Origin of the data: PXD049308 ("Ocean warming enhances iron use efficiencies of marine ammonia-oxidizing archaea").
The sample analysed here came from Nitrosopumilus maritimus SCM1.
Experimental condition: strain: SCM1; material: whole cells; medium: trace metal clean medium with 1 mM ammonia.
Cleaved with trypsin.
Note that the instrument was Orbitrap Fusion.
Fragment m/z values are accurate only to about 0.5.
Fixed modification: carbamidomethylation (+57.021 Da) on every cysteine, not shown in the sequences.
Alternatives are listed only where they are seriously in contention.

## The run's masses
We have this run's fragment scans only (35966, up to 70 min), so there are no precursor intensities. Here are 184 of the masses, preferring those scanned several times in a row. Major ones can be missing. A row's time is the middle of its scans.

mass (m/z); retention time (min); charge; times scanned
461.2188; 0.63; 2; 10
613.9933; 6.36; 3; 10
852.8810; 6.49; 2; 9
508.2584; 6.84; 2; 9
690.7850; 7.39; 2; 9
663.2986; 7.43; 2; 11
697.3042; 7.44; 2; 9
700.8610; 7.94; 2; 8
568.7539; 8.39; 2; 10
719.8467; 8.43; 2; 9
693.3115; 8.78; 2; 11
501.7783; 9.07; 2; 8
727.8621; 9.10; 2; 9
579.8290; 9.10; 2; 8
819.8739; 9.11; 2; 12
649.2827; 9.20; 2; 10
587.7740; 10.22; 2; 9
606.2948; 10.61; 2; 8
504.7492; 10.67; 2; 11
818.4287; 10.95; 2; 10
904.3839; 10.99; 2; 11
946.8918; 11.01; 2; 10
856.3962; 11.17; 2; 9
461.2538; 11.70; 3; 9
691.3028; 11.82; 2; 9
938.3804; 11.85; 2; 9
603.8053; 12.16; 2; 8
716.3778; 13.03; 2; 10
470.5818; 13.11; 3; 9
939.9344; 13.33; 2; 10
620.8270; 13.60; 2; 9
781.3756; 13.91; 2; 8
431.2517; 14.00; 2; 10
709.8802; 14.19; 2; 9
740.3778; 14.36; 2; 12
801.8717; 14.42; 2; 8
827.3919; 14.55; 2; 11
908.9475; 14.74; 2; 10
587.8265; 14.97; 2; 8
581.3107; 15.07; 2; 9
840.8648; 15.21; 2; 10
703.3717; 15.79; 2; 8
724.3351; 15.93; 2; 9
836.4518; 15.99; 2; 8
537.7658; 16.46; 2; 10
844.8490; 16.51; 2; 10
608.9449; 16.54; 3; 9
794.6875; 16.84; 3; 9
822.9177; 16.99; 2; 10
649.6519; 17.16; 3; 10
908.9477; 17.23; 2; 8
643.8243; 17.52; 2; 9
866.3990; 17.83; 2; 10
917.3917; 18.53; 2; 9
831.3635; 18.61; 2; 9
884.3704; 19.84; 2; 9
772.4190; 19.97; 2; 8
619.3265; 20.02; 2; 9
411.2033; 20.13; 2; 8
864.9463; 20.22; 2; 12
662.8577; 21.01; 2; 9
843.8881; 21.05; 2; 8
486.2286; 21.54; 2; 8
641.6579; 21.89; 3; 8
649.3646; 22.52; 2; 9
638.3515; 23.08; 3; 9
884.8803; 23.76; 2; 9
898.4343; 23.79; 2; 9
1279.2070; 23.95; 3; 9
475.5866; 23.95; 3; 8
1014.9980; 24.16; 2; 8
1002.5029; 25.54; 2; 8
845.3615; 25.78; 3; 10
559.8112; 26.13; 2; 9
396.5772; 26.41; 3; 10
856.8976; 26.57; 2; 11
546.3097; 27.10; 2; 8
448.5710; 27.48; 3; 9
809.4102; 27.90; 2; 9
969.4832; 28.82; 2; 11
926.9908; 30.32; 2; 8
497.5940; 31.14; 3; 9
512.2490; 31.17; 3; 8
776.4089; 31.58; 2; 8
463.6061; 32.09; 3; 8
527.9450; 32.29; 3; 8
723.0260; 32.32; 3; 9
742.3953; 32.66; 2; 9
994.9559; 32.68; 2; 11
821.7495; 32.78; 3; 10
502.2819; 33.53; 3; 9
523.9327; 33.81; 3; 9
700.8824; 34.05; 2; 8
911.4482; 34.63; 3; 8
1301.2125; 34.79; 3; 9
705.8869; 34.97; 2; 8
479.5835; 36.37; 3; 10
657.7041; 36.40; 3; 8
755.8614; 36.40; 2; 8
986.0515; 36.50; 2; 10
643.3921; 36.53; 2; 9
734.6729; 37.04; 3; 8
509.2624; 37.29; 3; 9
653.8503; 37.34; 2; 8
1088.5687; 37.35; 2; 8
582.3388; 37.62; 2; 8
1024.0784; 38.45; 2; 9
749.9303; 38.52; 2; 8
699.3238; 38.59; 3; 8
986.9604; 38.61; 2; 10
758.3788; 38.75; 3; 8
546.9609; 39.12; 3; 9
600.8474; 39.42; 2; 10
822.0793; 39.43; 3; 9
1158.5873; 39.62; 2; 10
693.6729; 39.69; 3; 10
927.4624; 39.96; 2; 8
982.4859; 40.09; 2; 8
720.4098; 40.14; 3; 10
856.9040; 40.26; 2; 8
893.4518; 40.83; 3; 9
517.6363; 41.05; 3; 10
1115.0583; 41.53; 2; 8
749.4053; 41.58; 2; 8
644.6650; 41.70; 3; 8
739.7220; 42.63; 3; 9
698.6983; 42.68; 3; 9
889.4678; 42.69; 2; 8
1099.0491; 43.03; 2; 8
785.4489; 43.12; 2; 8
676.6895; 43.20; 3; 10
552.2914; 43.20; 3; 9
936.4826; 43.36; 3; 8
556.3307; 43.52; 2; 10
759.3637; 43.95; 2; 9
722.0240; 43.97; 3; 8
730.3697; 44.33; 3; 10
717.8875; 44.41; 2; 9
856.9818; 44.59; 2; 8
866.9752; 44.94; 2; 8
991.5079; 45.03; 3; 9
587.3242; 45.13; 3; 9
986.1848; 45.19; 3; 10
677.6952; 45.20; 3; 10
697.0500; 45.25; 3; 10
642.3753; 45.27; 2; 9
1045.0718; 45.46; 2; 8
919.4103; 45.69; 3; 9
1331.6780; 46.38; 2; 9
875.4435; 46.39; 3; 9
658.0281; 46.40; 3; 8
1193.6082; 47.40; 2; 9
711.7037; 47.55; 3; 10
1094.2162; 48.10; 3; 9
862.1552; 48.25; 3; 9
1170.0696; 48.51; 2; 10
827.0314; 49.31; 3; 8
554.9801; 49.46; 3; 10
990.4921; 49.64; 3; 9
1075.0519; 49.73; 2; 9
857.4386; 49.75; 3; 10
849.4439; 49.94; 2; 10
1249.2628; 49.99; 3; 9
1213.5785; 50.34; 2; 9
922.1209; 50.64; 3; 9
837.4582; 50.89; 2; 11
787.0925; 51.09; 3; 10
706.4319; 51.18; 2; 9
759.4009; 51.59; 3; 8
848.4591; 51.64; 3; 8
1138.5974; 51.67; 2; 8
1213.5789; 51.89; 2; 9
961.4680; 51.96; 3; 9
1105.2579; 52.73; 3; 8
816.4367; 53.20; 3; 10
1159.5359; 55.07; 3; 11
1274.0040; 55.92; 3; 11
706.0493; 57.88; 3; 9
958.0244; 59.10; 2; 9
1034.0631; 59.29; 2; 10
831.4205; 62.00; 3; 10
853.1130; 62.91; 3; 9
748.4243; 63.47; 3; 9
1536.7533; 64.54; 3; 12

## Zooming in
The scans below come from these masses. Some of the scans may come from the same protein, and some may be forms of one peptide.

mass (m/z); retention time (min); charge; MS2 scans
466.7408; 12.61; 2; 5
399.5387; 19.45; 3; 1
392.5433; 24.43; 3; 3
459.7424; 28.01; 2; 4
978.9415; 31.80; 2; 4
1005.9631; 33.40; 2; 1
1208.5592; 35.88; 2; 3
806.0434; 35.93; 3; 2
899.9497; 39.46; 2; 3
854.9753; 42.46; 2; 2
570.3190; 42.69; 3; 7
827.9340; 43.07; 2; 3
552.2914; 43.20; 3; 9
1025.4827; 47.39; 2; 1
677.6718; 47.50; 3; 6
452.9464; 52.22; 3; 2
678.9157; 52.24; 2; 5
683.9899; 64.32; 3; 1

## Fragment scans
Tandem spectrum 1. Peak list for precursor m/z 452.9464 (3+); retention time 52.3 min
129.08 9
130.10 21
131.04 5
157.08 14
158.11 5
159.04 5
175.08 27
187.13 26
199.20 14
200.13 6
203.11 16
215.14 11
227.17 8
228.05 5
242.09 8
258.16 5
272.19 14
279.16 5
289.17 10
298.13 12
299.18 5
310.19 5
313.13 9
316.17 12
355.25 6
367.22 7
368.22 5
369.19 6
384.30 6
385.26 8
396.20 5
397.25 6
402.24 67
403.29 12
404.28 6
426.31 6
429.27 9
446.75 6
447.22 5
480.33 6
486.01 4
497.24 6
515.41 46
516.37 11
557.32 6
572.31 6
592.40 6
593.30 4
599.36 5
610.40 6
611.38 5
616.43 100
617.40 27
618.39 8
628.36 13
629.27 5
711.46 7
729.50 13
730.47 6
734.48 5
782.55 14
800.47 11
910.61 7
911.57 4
Top candidate: TTILQALTLLNR
Confidence in the match: secure, 99%
Fragment assignments: [(616.43, "y5"), (402.24, "y3"), (515.41, "y4"), (617.40, "y5 M+1"), (175.08, "y1"), (203.11, "b2"), (157.08, "y1-H2O"), (272.19, "y2-NH3"), (628.36, "b6 or y11^2"), (729.50, "y6"), (316.17, "b3"), (298.13, "b3-H2O"), (403.29, "y3 M+1"), (516.37, "y4 M+1"), (800.47, "y7"), (215.14, "b4^2"), (289.17, "y2"), (429.27, "b4"), (385.26, "y3-NH3"), (711.46, "y6-H2O"), (610.40, "b6-H2O"), (557.32, "b5"), (730.47, "y6 M+1"), (599.36, "y5-NH3"), (258.16, "y4^2")]

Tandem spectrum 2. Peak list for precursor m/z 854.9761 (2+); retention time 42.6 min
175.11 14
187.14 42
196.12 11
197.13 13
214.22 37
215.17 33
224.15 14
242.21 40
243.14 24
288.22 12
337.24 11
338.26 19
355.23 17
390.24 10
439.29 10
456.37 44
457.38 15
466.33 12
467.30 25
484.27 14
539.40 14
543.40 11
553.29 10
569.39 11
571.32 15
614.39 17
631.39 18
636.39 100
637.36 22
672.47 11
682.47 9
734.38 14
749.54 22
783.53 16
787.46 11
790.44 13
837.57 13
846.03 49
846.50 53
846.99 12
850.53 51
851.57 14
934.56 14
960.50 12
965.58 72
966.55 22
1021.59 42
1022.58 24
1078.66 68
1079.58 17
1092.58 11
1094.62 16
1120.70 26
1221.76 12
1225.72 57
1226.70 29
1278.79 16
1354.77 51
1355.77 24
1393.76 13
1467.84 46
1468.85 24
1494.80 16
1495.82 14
Top candidate: QIIEFLDTIPNHLR
Confidence in the match: secure, 99%
Fragment assignments: [(636.39, "y5"), (965.58, "y8"), (1078.66, "y9"), (1225.72, "y10"), (850.53, "y7"), (1354.77, "y11"), (846.03, "precursor-H2O^2"), (1467.84, "y12"), (456.37, "a4"), (242.21, "b2"), (214.22, "a2"), (1226.70, "y10 M+1"), (467.30, "b4-NH3"), (1468.85, "y12 M+1"), (1355.77, "y11 M+1"), (749.54, "y6"), (966.55, "y8 M+1"), (637.36, "y5 M+1"), (338.26, "b3-NH3"), (631.39, "b5"), (614.39, "b5-NH3"), (1079.58, "y9 M+1"), (355.23, "b3"), (224.15, "b2-H2O"), (484.27, "b4"), (851.57, "y7 M+1"), (175.11, "y1"), (734.38, "y12^2"), (539.40, "y4"), (1393.76, "a12"), (288.22, "y2"), (466.33, "b4-H2O"), (960.50, "b8"), (337.24, "b3-H2O")]

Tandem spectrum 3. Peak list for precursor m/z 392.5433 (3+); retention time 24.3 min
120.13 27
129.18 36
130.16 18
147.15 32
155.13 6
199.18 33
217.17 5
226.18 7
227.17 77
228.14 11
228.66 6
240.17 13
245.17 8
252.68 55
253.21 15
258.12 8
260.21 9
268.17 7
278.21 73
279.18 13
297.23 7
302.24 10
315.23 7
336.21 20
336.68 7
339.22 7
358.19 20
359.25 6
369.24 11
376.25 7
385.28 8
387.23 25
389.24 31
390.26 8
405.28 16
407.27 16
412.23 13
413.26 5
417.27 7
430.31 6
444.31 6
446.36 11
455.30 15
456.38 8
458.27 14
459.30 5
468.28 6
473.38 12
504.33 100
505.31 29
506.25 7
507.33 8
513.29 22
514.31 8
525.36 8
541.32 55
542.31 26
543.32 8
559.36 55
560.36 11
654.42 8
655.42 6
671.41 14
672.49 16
Top candidate: EKFPGLPEMK
Confidence in the match: secure, 99%
Fragment assignments: [(504.33, "y4"), (278.21, "y2"), (559.36, "b5"), (252.68, "y4^2"), (541.32, "b5-H2O"), (129.18, "y1-H2O"), (147.15, "y1"), (389.24, "y3-H2O"), (505.31, "y4 M+1"), (120.13, "imm F"), (542.31, "b5-H2O M+1"), (387.23, "b3-H2O"), (672.49, "b6"), (405.28, "b3"), (407.27, "y3"), (240.17, "b2-H2O"), (560.36, "b5 M+1"), (260.21, "y2-H2O"), (385.28, "b7^2"), (258.12, "b2"), (654.42, "b6-H2O"), (336.68, "b6^2")]

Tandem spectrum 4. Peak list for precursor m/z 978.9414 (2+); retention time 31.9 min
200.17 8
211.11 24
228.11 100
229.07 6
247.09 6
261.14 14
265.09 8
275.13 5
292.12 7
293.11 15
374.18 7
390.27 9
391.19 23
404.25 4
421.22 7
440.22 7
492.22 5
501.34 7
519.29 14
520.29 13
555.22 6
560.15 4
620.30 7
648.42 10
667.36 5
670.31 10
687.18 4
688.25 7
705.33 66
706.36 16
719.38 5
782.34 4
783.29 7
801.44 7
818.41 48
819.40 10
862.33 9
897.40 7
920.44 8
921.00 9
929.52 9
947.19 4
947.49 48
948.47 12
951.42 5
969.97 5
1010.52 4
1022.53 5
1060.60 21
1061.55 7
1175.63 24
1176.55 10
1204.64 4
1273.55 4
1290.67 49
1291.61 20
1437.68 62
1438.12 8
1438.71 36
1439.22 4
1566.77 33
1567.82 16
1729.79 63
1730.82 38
Top candidate: VQYEFDDIELGEEENK
Confidence in the match: secure, 99%
Fragment assignments: [(228.11, "b2"), (705.33, "y6"), (1729.79, "y14"), (1437.68, "y12"), (1290.67, "y11"), (818.41, "y7"), (947.49, "y8"), (1730.82, "y14 M+1"), (1566.77, "y13"), (211.11, "b2-NH3"), (1175.63, "y10"), (391.19, "b3"), (1060.60, "y9"), (706.36, "y6 M+1"), (261.14, "y2"), (519.29, "y4"), (520.29, "b4"), (948.47, "y8 M+1"), (648.42, "y5"), (819.40, "y7 M+1"), (1176.55, "y10 M+1"), (929.52, "y8-H2O or y15^2"), (390.27, "y3"), (200.17, "a2"), (920.44, "y15-H2O^2"), (801.44, "y7-NH3"), (501.34, "y4-H2O"), (374.18, "b3-NH3"), (1061.55, "y9 M+1"), (688.25, "y6-NH3"), (897.40, "b7"), (667.36, "b5"), (719.38, "y12^2"), (969.97, "precursor-H2O^2"), (492.22, "a4"), (1273.55, "y11-NH3"), (782.34, "b6"), (1010.52, "b8")]

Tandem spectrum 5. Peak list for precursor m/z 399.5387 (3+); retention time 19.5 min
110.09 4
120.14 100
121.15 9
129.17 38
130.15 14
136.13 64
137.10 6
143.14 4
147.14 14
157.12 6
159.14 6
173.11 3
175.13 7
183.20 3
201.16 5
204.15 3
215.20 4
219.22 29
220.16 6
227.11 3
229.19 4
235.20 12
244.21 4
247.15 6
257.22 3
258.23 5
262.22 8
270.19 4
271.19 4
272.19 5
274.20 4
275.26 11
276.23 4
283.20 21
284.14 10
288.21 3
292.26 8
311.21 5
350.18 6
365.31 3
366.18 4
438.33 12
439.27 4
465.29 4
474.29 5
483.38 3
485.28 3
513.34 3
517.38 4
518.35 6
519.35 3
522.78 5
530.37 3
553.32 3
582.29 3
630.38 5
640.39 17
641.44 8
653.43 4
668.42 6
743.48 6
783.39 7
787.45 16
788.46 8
Top candidate: FVYFSDYKK
Confidence in the match: secure, 99%
Fragment assignments: [(120.14, "imm F"), (136.13, "imm Y"), (129.17, "y1-H2O"), (219.22, "a2"), (640.39, "y5"), (787.45, "y6"), (147.14, "y1"), (438.33, "y3"), (275.26, "y2"), (641.44, "y5 M+1"), (788.46, "y6 M+1"), (247.15, "b2"), (258.23, "y2-NH3"), (229.19, "b2-H2O"), (439.27, "y3 M+1"), (553.32, "y4")]

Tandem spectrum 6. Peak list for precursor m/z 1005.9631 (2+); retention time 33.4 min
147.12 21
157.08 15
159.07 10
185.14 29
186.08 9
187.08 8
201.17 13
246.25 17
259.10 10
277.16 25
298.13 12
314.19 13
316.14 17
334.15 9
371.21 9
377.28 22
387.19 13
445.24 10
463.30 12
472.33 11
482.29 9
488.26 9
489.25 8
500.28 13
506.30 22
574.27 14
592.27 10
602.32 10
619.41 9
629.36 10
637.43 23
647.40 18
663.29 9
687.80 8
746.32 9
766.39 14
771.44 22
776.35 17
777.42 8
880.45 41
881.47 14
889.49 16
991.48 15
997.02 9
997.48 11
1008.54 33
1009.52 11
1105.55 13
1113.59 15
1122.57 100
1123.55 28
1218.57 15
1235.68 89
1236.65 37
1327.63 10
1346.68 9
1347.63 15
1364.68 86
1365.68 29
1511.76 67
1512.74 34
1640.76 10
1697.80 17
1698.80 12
Top candidate: LAEGEFELNQNEMEMVK
Confidence in the match: secure, 99%
Fragment assignments: [(1122.57, "y9"), (1235.68, "y10"), (1364.68, "y11"), (1511.76, "y12"), (880.45, "y7"), (1236.65, "y10 M+1"), (1512.74, "y12 M+1"), (1008.54, "y8"), (185.14, "b2"), (1365.68, "y11 M+1"), (1123.55, "y9 M+1"), (637.43, "y5"), (506.30, "y4"), (377.28, "y3"), (147.12, "y1"), (647.40, "b6"), (1697.80, "y14"), (776.35, "b7"), (246.25, "y2"), (889.49, "b8"), (991.48, "y8-NH3"), (157.08, "a2"), (1347.63, "y11-NH3"), (1218.57, "y10-NH3"), (1113.59, "b10-H2O"), (881.47, "y7 M+1"), (766.39, "y6"), (314.19, "b3"), (500.28, "b5"), (1105.55, "y9-NH3"), (1698.80, "y14 M+1"), (472.33, "a5"), (1009.52, "y8 M+1"), (1640.76, "y13"), (629.36, "b6-H2O"), (482.29, "b5-H2O"), (1346.68, "y11-H2O or a12"), (997.02, "precursor-H2O^2"), (371.21, "b4"), (488.26, "y4-H2O"), (619.41, "a6"), (777.42, "b7 M+1")]

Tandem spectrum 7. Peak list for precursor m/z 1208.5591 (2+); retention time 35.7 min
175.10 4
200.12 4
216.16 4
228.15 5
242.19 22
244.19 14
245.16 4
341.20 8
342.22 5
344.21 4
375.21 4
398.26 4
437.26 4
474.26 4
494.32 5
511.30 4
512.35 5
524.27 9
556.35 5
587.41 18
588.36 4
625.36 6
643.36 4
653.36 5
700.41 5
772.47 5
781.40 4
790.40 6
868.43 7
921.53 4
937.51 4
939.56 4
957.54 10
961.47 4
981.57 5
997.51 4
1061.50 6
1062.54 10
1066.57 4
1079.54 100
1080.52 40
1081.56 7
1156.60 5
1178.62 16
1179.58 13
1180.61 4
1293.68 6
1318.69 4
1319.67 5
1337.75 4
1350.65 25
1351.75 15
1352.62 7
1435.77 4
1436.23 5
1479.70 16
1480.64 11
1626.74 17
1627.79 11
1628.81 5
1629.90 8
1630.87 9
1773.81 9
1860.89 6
Top candidate: IQVNTSFFEGDVPNSQESFDR
Confidence in the match: secure, 99%
Fragment assignments: [(1079.54, "y9"), (1080.52, "y9 M+1"), (1350.65, "y12"), (242.19, "b2"), (1626.74, "y14"), (1178.62, "y10"), (1479.70, "y13"), (1351.75, "y12 M+1"), (1179.58, "y10 M+1"), (1627.79, "y14 M+1"), (1480.64, "y13 M+1"), (1062.54, "y9-NH3"), (524.27, "y4"), (1773.81, "y15"), (341.20, "b3"), (868.43, "y7"), (790.40, "b7"), (1293.68, "y11"), (1061.50, "y9-H2O"), (625.36, "b6-H2O"), (1860.89, "y16"), (1319.67, "b12-H2O"), (653.36, "y5"), (772.47, "b7-H2O"), (556.35, "b5"), (981.57, "y17^2"), (1066.57, "b9"), (937.51, "b8"), (781.40, "y6"), (175.10, "y1"), (643.36, "b6"), (1337.75, "b12")]

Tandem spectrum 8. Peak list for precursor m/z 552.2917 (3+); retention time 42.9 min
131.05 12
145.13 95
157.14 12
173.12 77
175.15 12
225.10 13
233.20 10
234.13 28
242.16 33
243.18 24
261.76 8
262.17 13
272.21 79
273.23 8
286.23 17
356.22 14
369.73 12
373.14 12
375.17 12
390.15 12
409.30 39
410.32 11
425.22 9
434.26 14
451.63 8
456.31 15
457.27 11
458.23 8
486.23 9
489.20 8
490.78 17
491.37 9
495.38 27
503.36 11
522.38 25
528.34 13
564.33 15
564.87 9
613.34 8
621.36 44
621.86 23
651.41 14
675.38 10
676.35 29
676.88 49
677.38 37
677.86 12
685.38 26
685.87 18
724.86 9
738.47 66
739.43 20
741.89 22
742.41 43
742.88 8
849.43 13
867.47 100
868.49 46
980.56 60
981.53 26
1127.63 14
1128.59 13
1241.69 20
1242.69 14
Top candidate: TALQNFIESELHPR
Confidence in the match: secure, 99%
Fragment assignments: [(867.47, "y7"), (145.13, "a2"), (272.21, "y2"), (173.12, "b2"), (738.47, "y6"), (980.56, "y8"), (868.49, "y7 M+1"), (621.36, "y10^2"), (409.30, "y3"), (676.35, "y11-H2O^2"), (685.38, "y11^2"), (981.53, "y8 M+1"), (522.38, "y4"), (741.89, "y12^2"), (1241.69, "y10"), (739.43, "y6 M+1"), (490.78, "y8^2"), (286.23, "b3"), (564.33, "y9^2"), (1242.69, "y10 M+1"), (651.41, "y5"), (434.26, "y7^2"), (1127.63, "y9"), (528.34, "b5"), (849.43, "y7-H2O"), (175.15, "y1"), (157.14, "y1-H2O"), (369.73, "y6^2"), (410.32, "y3 M+1"), (675.38, "b6"), (425.22, "y7-H2O^2"), (261.76, "y4^2"), (489.20, "y12-H2O^3")]

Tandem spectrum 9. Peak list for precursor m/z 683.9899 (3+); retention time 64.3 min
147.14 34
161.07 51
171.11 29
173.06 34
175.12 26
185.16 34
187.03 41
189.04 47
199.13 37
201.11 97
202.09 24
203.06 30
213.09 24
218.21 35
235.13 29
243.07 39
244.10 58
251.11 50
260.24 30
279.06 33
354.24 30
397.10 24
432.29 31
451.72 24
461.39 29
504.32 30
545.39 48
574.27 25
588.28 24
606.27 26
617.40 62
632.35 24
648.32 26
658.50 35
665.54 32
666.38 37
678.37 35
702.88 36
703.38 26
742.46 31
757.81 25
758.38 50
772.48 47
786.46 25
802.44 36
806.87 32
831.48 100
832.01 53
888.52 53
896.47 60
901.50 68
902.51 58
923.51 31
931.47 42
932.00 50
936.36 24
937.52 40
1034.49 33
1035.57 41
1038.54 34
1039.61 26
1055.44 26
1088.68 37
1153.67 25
Top candidate: GMAEFSNQFHVVAMQEPK
Confidence in the match: secure, 99%
Fragment assignments: [(831.48, "y14^2"), (901.50, "y8"), (244.10, "y2"), (161.07, "a2"), (189.04, "b2"), (931.47, "y16^2"), (802.44, "y7"), (147.14, "y1"), (1038.54, "y9"), (260.24, "b3"), (171.11, "b2-H2O"), (648.32, "y11-H2O^2"), (703.38, "y6"), (1039.61, "y9 M+1"), (757.81, "y13^2"), (632.35, "y5"), (451.72, "y8^2")]

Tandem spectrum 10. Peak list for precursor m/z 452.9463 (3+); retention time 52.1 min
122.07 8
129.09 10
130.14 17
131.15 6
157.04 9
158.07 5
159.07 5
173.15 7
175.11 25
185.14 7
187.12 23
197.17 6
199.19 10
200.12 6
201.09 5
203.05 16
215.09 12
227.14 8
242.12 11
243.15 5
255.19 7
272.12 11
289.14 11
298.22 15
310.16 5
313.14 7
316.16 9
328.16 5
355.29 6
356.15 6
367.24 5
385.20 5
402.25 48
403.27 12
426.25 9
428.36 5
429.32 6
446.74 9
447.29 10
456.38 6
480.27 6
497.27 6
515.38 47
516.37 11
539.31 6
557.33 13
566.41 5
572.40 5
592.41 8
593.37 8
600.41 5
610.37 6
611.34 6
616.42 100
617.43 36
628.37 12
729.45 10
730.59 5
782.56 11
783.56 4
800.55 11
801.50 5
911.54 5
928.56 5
The same precursor as scan 1 and at about the same time. Recurring here: that scan's b5, y1, y2, y3, y4, y5, y6 and y7.
Top candidate: TTILQALTLLNR
Confidence in the match: secure, 99%
Fragment assignments: [(616.42, "y5"), (402.25, "y3"), (515.38, "y4"), (617.43, "y5 M+1"), (175.11, "y1"), (203.05, "b2"), (298.22, "b3-H2O"), (557.33, "b5"), (215.09, "b4^2"), (403.27, "y3 M+1"), (628.37, "b6 or y11^2"), (516.37, "y4 M+1"), (272.12, "y2-NH3"), (800.55, "y7"), (289.14, "y2"), (447.29, "precursor-H2O^3"), (729.45, "y6"), (157.04, "y1-H2O"), (316.16, "b3"), (185.14, "b2-H2O"), (539.31, "b5-H2O"), (429.32, "b4"), (497.27, "y4-H2O"), (610.37, "b6-H2O"), (730.59, "y6 M+1"), (385.20, "y3-NH3"), (911.54, "y8-NH3"), (801.50, "y7 M+1"), (928.56, "y8")]

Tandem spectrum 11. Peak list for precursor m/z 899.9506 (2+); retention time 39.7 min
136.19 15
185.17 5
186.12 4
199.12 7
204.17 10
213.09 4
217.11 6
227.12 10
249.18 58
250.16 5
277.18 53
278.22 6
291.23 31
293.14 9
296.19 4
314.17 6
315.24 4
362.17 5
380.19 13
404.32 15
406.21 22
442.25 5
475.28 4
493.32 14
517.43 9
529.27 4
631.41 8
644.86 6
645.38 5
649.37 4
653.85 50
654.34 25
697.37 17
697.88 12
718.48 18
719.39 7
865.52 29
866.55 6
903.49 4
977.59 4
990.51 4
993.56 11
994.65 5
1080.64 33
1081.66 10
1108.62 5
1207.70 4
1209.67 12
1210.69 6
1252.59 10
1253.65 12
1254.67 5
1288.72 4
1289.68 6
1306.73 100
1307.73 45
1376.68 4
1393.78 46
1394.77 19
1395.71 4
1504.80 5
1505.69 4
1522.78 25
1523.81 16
Top candidate: IYESPESQFSNLLSGK
Confidence in the match: secure, 99%
Fragment assignments: [(1306.73, "y12"), (249.18, "a2"), (277.18, "b2"), (653.85, "y12^2"), (1393.78, "y13"), (1307.73, "y12 M+1"), (1080.64, "y10"), (291.23, "y3"), (865.52, "y8"), (1522.78, "y14"), (406.21, "b3"), (1394.77, "y13 M+1"), (718.48, "y7"), (697.37, "y13^2"), (1523.81, "y14 M+1"), (404.32, "y4"), (136.19, "imm Y"), (493.32, "b4"), (1209.67, "y11"), (993.56, "y9"), (204.17, "y2"), (1081.66, "y10 M+1"), (517.43, "y5"), (631.41, "y6"), (719.39, "b6"), (866.55, "y8 M+1"), (644.86, "y12-H2O^2"), (1289.68, "y12-NH3"), (1210.69, "y11 M+1"), (1504.80, "y14-H2O"), (994.65, "y9 M+1"), (475.28, "b4-H2O"), (1395.71, "b12"), (1288.72, "y12-H2O"), (1376.68, "y13-NH3")]

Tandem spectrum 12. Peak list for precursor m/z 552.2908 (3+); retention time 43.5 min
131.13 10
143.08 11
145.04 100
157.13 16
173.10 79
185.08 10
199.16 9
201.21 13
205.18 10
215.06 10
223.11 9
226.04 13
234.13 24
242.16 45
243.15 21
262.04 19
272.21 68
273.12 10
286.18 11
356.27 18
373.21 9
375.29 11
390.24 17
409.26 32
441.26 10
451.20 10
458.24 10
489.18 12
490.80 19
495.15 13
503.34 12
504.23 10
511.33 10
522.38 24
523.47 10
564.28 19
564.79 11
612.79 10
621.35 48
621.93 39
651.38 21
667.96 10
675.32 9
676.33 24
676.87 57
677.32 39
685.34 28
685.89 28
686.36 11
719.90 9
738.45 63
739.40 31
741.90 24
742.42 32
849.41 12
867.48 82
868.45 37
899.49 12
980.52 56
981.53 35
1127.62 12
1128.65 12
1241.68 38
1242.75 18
Same precursor as scan 8. Recurring here: that scan's y8, y8^2, y9, y9^2, y10, y10^2, y11^2 and y12^2.
Top candidate: TALQNFIESELHPR
Confidence in the match: secure, 99%
Fragment assignments: [(145.04, "a2"), (867.48, "y7"), (173.10, "b2"), (272.21, "y2"), (738.45, "y6"), (980.52, "y8"), (621.35, "y10^2"), (1241.68, "y10"), (868.45, "y7 M+1"), (981.53, "y8 M+1"), (409.26, "y3"), (739.40, "y6 M+1"), (685.34, "y11^2"), (522.38, "y4"), (741.90, "y12^2"), (676.33, "y11-H2O^2"), (651.38, "y5"), (490.80, "y8^2"), (564.28, "y9^2"), (1242.75, "y10 M+1"), (157.13, "y1-H2O"), (495.15, "y12^3"), (849.41, "y7-H2O"), (1127.62, "y9"), (899.49, "b8-H2O"), (286.18, "b3"), (511.33, "b5-NH3"), (205.18, "y3^2"), (523.47, "y4 M+1"), (675.32, "b6")]

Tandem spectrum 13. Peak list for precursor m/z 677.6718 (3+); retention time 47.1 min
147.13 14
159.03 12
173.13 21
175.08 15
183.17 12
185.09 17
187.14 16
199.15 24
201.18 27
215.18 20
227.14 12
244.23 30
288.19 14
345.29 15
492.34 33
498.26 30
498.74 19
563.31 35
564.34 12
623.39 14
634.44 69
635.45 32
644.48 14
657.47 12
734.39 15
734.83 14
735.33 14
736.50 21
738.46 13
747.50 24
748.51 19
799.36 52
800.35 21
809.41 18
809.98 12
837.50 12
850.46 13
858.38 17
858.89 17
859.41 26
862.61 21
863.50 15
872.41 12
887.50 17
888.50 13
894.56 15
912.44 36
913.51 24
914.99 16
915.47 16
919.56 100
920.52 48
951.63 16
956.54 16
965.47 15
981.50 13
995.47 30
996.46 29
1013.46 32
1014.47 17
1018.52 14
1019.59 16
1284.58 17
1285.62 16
Top candidate: CIHDSGEITVGDLAAFIGR
Confidence in the match: secure, 99%
Fragment assignments: [(919.56, "y9"), (634.44, "y6"), (799.36, "b7"), (920.52, "y9 M+1"), (912.44, "b8"), (563.31, "y5"), (492.34, "y4"), (1013.46, "b9"), (635.45, "y6 M+1"), (498.26, "b9-H2O^2 or a4"), (995.47, "b9-H2O"), (747.50, "y7"), (913.51, "b8 M+1"), (862.61, "y8"), (800.35, "b7 M+1"), (173.13, "y3^2"), (215.18, "y2-NH3"), (1014.47, "b9 M+1"), (1284.58, "b12"), (1285.62, "b12 M+1"), (345.29, "y3"), (175.08, "y1"), (863.50, "y8 M+1"), (734.83, "b14^2"), (1018.52, "y10"), (564.34, "y5 M+1")]

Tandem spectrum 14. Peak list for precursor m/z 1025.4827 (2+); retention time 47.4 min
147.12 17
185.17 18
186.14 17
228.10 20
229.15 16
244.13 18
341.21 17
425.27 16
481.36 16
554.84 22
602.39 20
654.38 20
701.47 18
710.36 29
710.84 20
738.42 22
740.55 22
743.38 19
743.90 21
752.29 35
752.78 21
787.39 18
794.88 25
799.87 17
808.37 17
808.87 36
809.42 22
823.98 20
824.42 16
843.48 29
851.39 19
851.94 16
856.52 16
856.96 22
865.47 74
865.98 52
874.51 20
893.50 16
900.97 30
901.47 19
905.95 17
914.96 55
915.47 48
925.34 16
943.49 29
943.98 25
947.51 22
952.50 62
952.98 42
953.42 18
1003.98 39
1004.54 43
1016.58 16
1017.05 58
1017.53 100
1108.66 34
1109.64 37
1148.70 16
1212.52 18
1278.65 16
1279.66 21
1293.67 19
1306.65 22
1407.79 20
Same neutral mass as scan 9, in a different charge state, but 17 min earlier. The peaks in common include that scan's y1, y2 and y8.
Top candidate: GMAEFSNQFHVVAMQEPK
Confidence in the match: uncertain, 60%
Fragment assignments: [(865.47, "b8"), (952.50, "b17^2"), (901.47, "y8"), (244.13, "y2"), (147.12, "y1"), (1016.58, "precursor-H2O^2")]

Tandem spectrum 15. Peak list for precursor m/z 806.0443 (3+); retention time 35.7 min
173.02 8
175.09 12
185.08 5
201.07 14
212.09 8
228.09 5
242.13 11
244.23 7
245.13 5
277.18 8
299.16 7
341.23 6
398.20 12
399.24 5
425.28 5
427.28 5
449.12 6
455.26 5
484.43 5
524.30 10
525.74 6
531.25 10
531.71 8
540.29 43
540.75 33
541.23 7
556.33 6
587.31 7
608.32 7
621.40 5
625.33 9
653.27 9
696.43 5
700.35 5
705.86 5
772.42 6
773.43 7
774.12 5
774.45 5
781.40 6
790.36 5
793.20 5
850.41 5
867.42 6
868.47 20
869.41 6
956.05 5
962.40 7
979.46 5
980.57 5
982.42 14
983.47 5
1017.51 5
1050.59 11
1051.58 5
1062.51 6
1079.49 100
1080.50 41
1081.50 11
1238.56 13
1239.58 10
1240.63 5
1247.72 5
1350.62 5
The same neutral mass as scan 7, in a different charge state and at about the same time. Recurring here: that scan's b7, y1, y4, y5, y6, y7, y9 and y12.
Top candidate: IQVNTSFFEGDVPNSQESFDR
Confidence in the match: secure, 99%
Fragment assignments: [(1079.49, "y9"), (540.29, "y9^2"), (1080.50, "y9 M+1"), (868.47, "y7"), (982.42, "y8"), (1238.56, "b11"), (175.09, "y1"), (242.13, "b2"), (524.30, "y4"), (1239.58, "b11 M+1"), (653.27, "y5"), (625.33, "b6-H2O"), (773.43, "b7-NH3"), (556.33, "b5"), (781.40, "y6"), (869.41, "y7 M+1"), (341.23, "b3"), (772.42, "b7-H2O"), (1062.51, "y9-NH3"), (790.36, "b7"), (983.47, "y8 M+1"), (427.28, "a4"), (1350.62, "y12"), (455.26, "b4"), (850.41, "y7-H2O")]

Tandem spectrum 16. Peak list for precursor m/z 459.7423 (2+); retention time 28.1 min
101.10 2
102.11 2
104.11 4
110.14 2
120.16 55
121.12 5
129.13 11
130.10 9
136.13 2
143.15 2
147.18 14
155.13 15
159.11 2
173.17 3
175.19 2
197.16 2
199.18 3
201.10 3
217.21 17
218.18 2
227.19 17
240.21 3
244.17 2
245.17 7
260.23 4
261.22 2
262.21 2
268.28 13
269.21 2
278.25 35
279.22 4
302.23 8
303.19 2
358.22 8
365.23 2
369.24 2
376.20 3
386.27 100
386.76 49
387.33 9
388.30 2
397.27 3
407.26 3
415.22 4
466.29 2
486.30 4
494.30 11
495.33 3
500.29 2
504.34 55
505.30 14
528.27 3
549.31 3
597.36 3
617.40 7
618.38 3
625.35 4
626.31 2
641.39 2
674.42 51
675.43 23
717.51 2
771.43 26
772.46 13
Compared with scan 3, the neutral mass is about 257.14 Da lighter. Shared peaks include scan 3's y1, y2, y3 and y4. Moved by the same mass: scan 3's b5 to 302.23 (b3 here), b6 to 415.22 (b4 here).
Top candidate: FPGLPEMK
Confidence in the match: secure, 99%
Fragment assignments: [(386.27, "y7^2"), (504.34, "y4"), (674.42, "y6"), (278.25, "y2"), (771.43, "y7"), (675.43, "y6 M+1"), (217.21, "a2"), (227.19, "b2-H2O"), (147.18, "y1"), (505.30, "y4 M+1"), (772.46, "b7"), (129.13, "y1-H2O"), (494.30, "b5-H2O"), (302.23, "b3"), (617.40, "y5"), (245.17, "b2"), (260.23, "y2-H2O"), (415.22, "b4"), (104.11, "imm M"), (486.30, "y4-H2O"), (495.33, "b5-H2O M+1"), (407.26, "y3"), (397.27, "b4-H2O"), (618.38, "y5 M+1"), (641.39, "b6")]

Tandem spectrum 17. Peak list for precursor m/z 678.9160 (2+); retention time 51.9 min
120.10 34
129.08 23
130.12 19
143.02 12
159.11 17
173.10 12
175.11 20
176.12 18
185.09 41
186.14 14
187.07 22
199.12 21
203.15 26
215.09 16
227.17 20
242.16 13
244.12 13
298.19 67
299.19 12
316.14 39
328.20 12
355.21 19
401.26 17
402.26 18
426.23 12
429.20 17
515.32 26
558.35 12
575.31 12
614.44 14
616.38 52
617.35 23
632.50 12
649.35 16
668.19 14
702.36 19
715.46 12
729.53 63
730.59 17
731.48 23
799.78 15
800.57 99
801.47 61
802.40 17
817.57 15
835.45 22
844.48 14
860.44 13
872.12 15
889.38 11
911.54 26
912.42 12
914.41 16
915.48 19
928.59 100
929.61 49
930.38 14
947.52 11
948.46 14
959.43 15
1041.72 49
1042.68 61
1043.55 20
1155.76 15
The same neutral mass as scan 1, in a different charge state and at about the same time. The peaks in common include scan 1's b2, b3, b4, y3, y4, y5, y6 and y7.
Top candidate: TTILQALTLLNR
Confidence in the match: secure, 99%
Fragment assignments: [(928.59, "y8"), (800.57, "y7"), (298.19, "b3-H2O"), (729.53, "y6"), (801.47, "y7 M+1"), (616.38, "y5"), (1041.72, "y9"), (929.61, "y8 M+1"), (185.09, "b2-H2O"), (316.14, "b3"), (911.54, "y8-NH3"), (515.32, "y4"), (203.15, "b2"), (617.35, "y5 M+1"), (175.11, "y1 or a2"), (402.26, "y3"), (730.59, "y6 M+1"), (429.20, "b4"), (401.26, "a4"), (912.42, "y8-NH3 M+1")]

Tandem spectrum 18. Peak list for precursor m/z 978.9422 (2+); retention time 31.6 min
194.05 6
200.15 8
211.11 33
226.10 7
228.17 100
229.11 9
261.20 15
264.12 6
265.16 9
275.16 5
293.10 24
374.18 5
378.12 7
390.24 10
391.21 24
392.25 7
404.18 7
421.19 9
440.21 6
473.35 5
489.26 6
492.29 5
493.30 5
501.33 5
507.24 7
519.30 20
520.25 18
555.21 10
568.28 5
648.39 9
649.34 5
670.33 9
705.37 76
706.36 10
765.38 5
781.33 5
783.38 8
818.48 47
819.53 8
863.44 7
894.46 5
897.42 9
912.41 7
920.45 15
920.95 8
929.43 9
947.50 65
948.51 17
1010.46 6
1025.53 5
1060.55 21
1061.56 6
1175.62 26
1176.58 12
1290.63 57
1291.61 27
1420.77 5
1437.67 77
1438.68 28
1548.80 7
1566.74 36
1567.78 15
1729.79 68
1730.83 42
Same precursor as scan 4 and at about the same time. The peaks in common include that scan's y7, y8, y9, y10, y11, y12, y13 and y14.
Top candidate: VQYEFDDIELGEEENK
Confidence in the match: secure, 99%
Fragment assignments: [(228.17, "b2"), (1437.67, "y12"), (705.37, "y6"), (1729.79, "y14"), (947.50, "y8"), (1290.63, "y11"), (818.48, "y7"), (1730.83, "y14 M+1"), (1566.74, "y13"), (211.11, "b2-NH3"), (1175.62, "y10"), (391.21, "b3"), (1060.55, "y9"), (519.30, "y4"), (520.25, "b4"), (948.51, "y8 M+1"), (920.45, "y15-H2O^2"), (261.20, "y2"), (1176.58, "y10 M+1"), (390.24, "y3"), (706.36, "y6 M+1"), (897.42, "b7"), (929.43, "y8-H2O or y15^2"), (648.39, "y5"), (819.53, "y7 M+1"), (200.15, "a2"), (1548.80, "y13-H2O"), (392.25, "b3 M+1"), (1010.46, "b8"), (1061.56, "y9 M+1"), (501.33, "y4-H2O"), (374.18, "b3-NH3"), (492.29, "a4"), (765.38, "b6-NH3")]

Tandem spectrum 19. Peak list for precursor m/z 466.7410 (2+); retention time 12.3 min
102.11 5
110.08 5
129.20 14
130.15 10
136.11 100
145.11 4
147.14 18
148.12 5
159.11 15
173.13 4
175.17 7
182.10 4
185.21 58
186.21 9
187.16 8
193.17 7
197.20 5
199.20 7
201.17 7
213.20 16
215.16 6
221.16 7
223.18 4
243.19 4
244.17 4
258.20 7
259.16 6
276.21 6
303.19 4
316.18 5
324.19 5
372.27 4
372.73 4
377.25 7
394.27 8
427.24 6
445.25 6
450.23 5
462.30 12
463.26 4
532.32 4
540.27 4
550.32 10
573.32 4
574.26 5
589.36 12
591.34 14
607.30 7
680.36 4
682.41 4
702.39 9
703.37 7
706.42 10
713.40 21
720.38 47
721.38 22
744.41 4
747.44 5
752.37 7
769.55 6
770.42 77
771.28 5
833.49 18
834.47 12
Top candidate: VIEEWEK
Confidence in the match: secure, 99%
Fragment assignments: [(185.21, "a2"), (720.38, "y5"), (721.38, "y5 M+1"), (833.49, "y6"), (147.14, "y1"), (213.20, "b2"), (159.11, "imm W"), (591.34, "y4"), (129.20, "y1-H2O"), (462.30, "y3"), (834.47, "y6 M+1"), (702.39, "y5-H2O"), (258.20, "y2-H2O"), (276.21, "y2"), (445.25, "y3-NH3"), (574.26, "y4-NH3"), (324.19, "b3-H2O"), (573.32, "y4-H2O"), (463.26, "y3 M+1")]

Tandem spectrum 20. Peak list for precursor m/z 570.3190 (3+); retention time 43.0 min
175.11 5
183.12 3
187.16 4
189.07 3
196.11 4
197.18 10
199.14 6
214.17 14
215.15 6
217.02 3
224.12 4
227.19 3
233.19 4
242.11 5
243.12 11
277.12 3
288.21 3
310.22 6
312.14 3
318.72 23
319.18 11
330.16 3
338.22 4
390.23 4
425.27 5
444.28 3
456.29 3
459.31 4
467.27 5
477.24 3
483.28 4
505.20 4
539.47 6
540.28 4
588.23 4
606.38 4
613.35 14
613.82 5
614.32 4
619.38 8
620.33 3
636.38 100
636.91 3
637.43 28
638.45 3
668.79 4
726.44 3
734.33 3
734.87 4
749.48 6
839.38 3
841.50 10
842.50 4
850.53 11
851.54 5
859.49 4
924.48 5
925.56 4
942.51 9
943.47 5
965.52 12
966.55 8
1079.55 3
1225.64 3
Same neutral mass as scan 2, in a different charge state and at about the same time. Shared peaks include that scan's y1, y2, y5, y6, y7, y8, y10 and y12^2.
Top candidate: QIIEFLDTIPNHLR
Confidence in the match: secure, 99%
Fragment assignments: [(636.38, "y5"), (318.72, "y5^2"), (613.35, "y10^2 or b5-H2O"), (214.17, "a2"), (965.52, "y8"), (850.53, "y7"), (841.50, "b7-H2O"), (942.51, "b8-H2O"), (619.38, "y5-NH3"), (966.55, "y8 M+1"), (749.48, "y6"), (467.27, "b4-NH3"), (175.11, "y1"), (851.54, "y7 M+1"), (242.11, "b2"), (425.27, "y3"), (224.12, "b2-H2O"), (338.22, "b3-NH3"), (859.49, "b7"), (842.50, "b7-H2O M+1"), (483.28, "y8^2"), (288.21, "y2"), (456.29, "a4"), (620.33, "y5-NH3 M+1"), (726.44, "b6-H2O"), (1225.64, "y10"), (734.33, "y12^2")]

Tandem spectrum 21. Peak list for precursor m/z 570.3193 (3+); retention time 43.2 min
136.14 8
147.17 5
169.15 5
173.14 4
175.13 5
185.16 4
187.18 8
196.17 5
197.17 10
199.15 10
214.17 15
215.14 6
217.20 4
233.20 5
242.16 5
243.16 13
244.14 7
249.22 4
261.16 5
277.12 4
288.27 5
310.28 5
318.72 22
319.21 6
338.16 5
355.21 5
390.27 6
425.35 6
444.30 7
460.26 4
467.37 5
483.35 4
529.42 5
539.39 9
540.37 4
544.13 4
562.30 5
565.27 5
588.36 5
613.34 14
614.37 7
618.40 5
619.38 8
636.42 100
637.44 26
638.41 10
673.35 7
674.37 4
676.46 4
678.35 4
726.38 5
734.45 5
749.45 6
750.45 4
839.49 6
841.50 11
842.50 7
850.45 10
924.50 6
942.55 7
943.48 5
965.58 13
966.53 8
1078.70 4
The same precursor as scan 20 and at about the same time. Recurring here: that scan's y3, y5, y5^2, y6, y7, y8, y8^2 and y12^2.
Top candidate: QIIEFLDTIPNHLR
Confidence in the match: secure, 99%
Fragment assignments: [(636.42, "y5"), (637.44, "y5 M+1"), (318.72, "y5^2"), (214.17, "a2"), (613.34, "y10^2 or b5-H2O"), (965.58, "y8"), (841.50, "b7-H2O"), (850.45, "y7"), (539.39, "y4"), (966.53, "y8 M+1"), (619.38, "y5-NH3"), (942.55, "b8-H2O"), (749.45, "y6"), (425.35, "y3"), (242.16, "b2"), (175.13, "y1"), (355.21, "b3"), (734.45, "y12^2"), (618.40, "y5-H2O"), (288.27, "y2"), (483.35, "y8^2"), (1078.70, "y9"), (540.37, "y4 M+1")]

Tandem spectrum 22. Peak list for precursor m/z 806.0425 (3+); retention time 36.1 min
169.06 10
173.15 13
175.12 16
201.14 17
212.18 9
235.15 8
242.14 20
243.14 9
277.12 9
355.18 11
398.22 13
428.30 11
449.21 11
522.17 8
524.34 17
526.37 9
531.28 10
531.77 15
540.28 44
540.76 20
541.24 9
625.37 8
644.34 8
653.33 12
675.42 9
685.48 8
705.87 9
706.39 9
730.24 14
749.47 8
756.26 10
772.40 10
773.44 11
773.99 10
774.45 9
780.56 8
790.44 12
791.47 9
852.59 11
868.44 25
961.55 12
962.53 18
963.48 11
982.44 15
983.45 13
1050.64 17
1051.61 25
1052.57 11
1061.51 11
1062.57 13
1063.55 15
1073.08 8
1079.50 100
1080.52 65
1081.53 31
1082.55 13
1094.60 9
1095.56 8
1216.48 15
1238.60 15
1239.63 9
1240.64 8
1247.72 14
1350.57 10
The same neutral mass as scan 7, in a different charge state and at about the same time. The peaks in common include scan 7's b2, b7, y1, y4, y5, y7, y9 and y12.
Top candidate: IQVNTSFFEGDVPNSQESFDR
Confidence in the match: secure, 99%
Fragment assignments: [(1079.50, "y9"), (1080.52, "y9 M+1"), (540.28, "y9^2"), (868.44, "y7"), (242.14, "b2"), (524.34, "y4"), (175.12, "y1"), (1238.60, "b11"), (982.44, "y8"), (790.44, "b7"), (653.33, "y5"), (1061.51, "y9-H2O"), (773.44, "b7-NH3"), (772.40, "b7-H2O"), (1350.57, "y12"), (1239.63, "b11 M+1"), (625.37, "b6-H2O")]

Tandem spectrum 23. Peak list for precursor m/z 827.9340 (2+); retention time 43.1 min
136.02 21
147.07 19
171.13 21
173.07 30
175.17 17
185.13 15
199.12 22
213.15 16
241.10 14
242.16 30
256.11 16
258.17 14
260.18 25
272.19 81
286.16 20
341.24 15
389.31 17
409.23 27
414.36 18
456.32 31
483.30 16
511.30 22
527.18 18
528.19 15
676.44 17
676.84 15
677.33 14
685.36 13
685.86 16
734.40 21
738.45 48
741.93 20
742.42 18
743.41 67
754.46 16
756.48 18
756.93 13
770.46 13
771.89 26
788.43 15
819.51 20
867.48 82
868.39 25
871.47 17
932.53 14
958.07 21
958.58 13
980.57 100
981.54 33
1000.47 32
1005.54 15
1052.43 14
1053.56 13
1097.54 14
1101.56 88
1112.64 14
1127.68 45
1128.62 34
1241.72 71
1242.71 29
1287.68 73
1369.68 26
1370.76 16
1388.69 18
The same neutral mass as scan 8, in a different charge state and at about the same time. Recurring here: scan 8's y3, y6, y7, y8, y9, y10, y11^2 and y12^2.
Top candidate: TALQNFIESELHPR
Confidence in the match: secure, 99%
Fragment assignments: [(980.57, "y8"), (867.48, "y7"), (272.19, "y2"), (1241.72, "y10"), (738.45, "y6"), (1127.68, "y9"), (1128.62, "y9 M+1"), (981.54, "y8 M+1"), (173.07, "b2"), (1242.71, "y10 M+1"), (409.23, "y3"), (1369.68, "y11"), (868.39, "y7 M+1"), (511.30, "b5-NH3"), (286.16, "b3"), (741.93, "y12^2"), (414.36, "b4"), (175.17, "y1"), (1370.76, "y11 M+1"), (788.43, "b7"), (258.17, "a3"), (770.46, "b7-H2O"), (685.36, "y11^2")]

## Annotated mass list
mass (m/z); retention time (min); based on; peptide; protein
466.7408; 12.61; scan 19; VIEEWEK; Endonuclease GajA/Old nuclease/RecF-like AAA domain-containing protein (A9A3N2)
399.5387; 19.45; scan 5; FVYFSDYKK; Endonuclease GajA/Old nuclease/RecF-like AAA domain-containing protein (A9A3N2)
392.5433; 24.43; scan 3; EKFPGLPEMK; Endonuclease GajA/Old nuclease/RecF-like AAA domain-containing protein (A9A3N2)
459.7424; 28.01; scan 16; FPGLPEMK; Endonuclease GajA/Old nuclease/RecF-like AAA domain-containing protein (A9A3N2)
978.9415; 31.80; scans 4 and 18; VQYEFDDIELGEEENK; Endonuclease GajA/Old nuclease/RecF-like AAA domain-containing protein (A9A3N2)
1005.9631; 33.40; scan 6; LAEGEFELNQNEMEMVK; Endonuclease GajA/Old nuclease/RecF-like AAA domain-containing protein (A9A3N2)
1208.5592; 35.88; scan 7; IQVNTSFFEGDVPNSQESFDR; Endonuclease GajA/Old nuclease/RecF-like AAA domain-containing protein (A9A3N2)
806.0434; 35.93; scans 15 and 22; IQVNTSFFEGDVPNSQESFDR; Endonuclease GajA/Old nuclease/RecF-like AAA domain-containing protein (A9A3N2)
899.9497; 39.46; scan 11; IYESPESQFSNLLSGK; Endonuclease GajA/Old nuclease/RecF-like AAA domain-containing protein (A9A3N2)
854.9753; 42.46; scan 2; QIIEFLDTIPNHLR; Endonuclease GajA/Old nuclease/RecF-like AAA domain-containing protein (A9A3N2)
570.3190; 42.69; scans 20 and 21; QIIEFLDTIPNHLR; Endonuclease GajA/Old nuclease/RecF-like AAA domain-containing protein (A9A3N2)
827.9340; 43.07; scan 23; TALQNFIESELHPR; Endonuclease GajA/Old nuclease/RecF-like AAA domain-containing protein (A9A3N2)
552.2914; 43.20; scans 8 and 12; TALQNFIESELHPR; Endonuclease GajA/Old nuclease/RecF-like AAA domain-containing protein (A9A3N2)
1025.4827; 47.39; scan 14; GMAEFSNQFHVVAMQEPK (uncertain); Endonuclease GajA/Old nuclease/RecF-like AAA domain-containing protein (A9A3N2), if the peptide is right
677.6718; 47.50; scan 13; CIHDSGEITVGDLAAFIGR; Endonuclease GajA/Old nuclease/RecF-like AAA domain-containing protein (A9A3N2)
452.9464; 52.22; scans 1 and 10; TTILQALTLLNR; Endonuclease GajA/Old nuclease/RecF-like AAA domain-containing protein (A9A3N2)
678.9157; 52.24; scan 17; TTILQALTLLNR; Endonuclease GajA/Old nuclease/RecF-like AAA domain-containing protein (A9A3N2)
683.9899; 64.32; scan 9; GMAEFSNQFHVVAMQEPK; Endonuclease GajA/Old nuclease/RecF-like AAA domain-containing protein (A9A3N2)

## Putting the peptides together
- Scans 1, 2, 3, 4, 5, 6, 7, 8, 9, 10, 11, 12, 13, 15, 16, 17, 18, 19, 20, 21, 22 and 23: 13 peptides of Endonuclease GajA/Old nuclease/RecF-like AAA domain-containing protein (Nmar_1398, A9A3N2). These scans cover residues 13-31, 37-48, 71-97, 110-125, 136-211 and 215-237 of its 697 residues. Scan 14 may belong here too.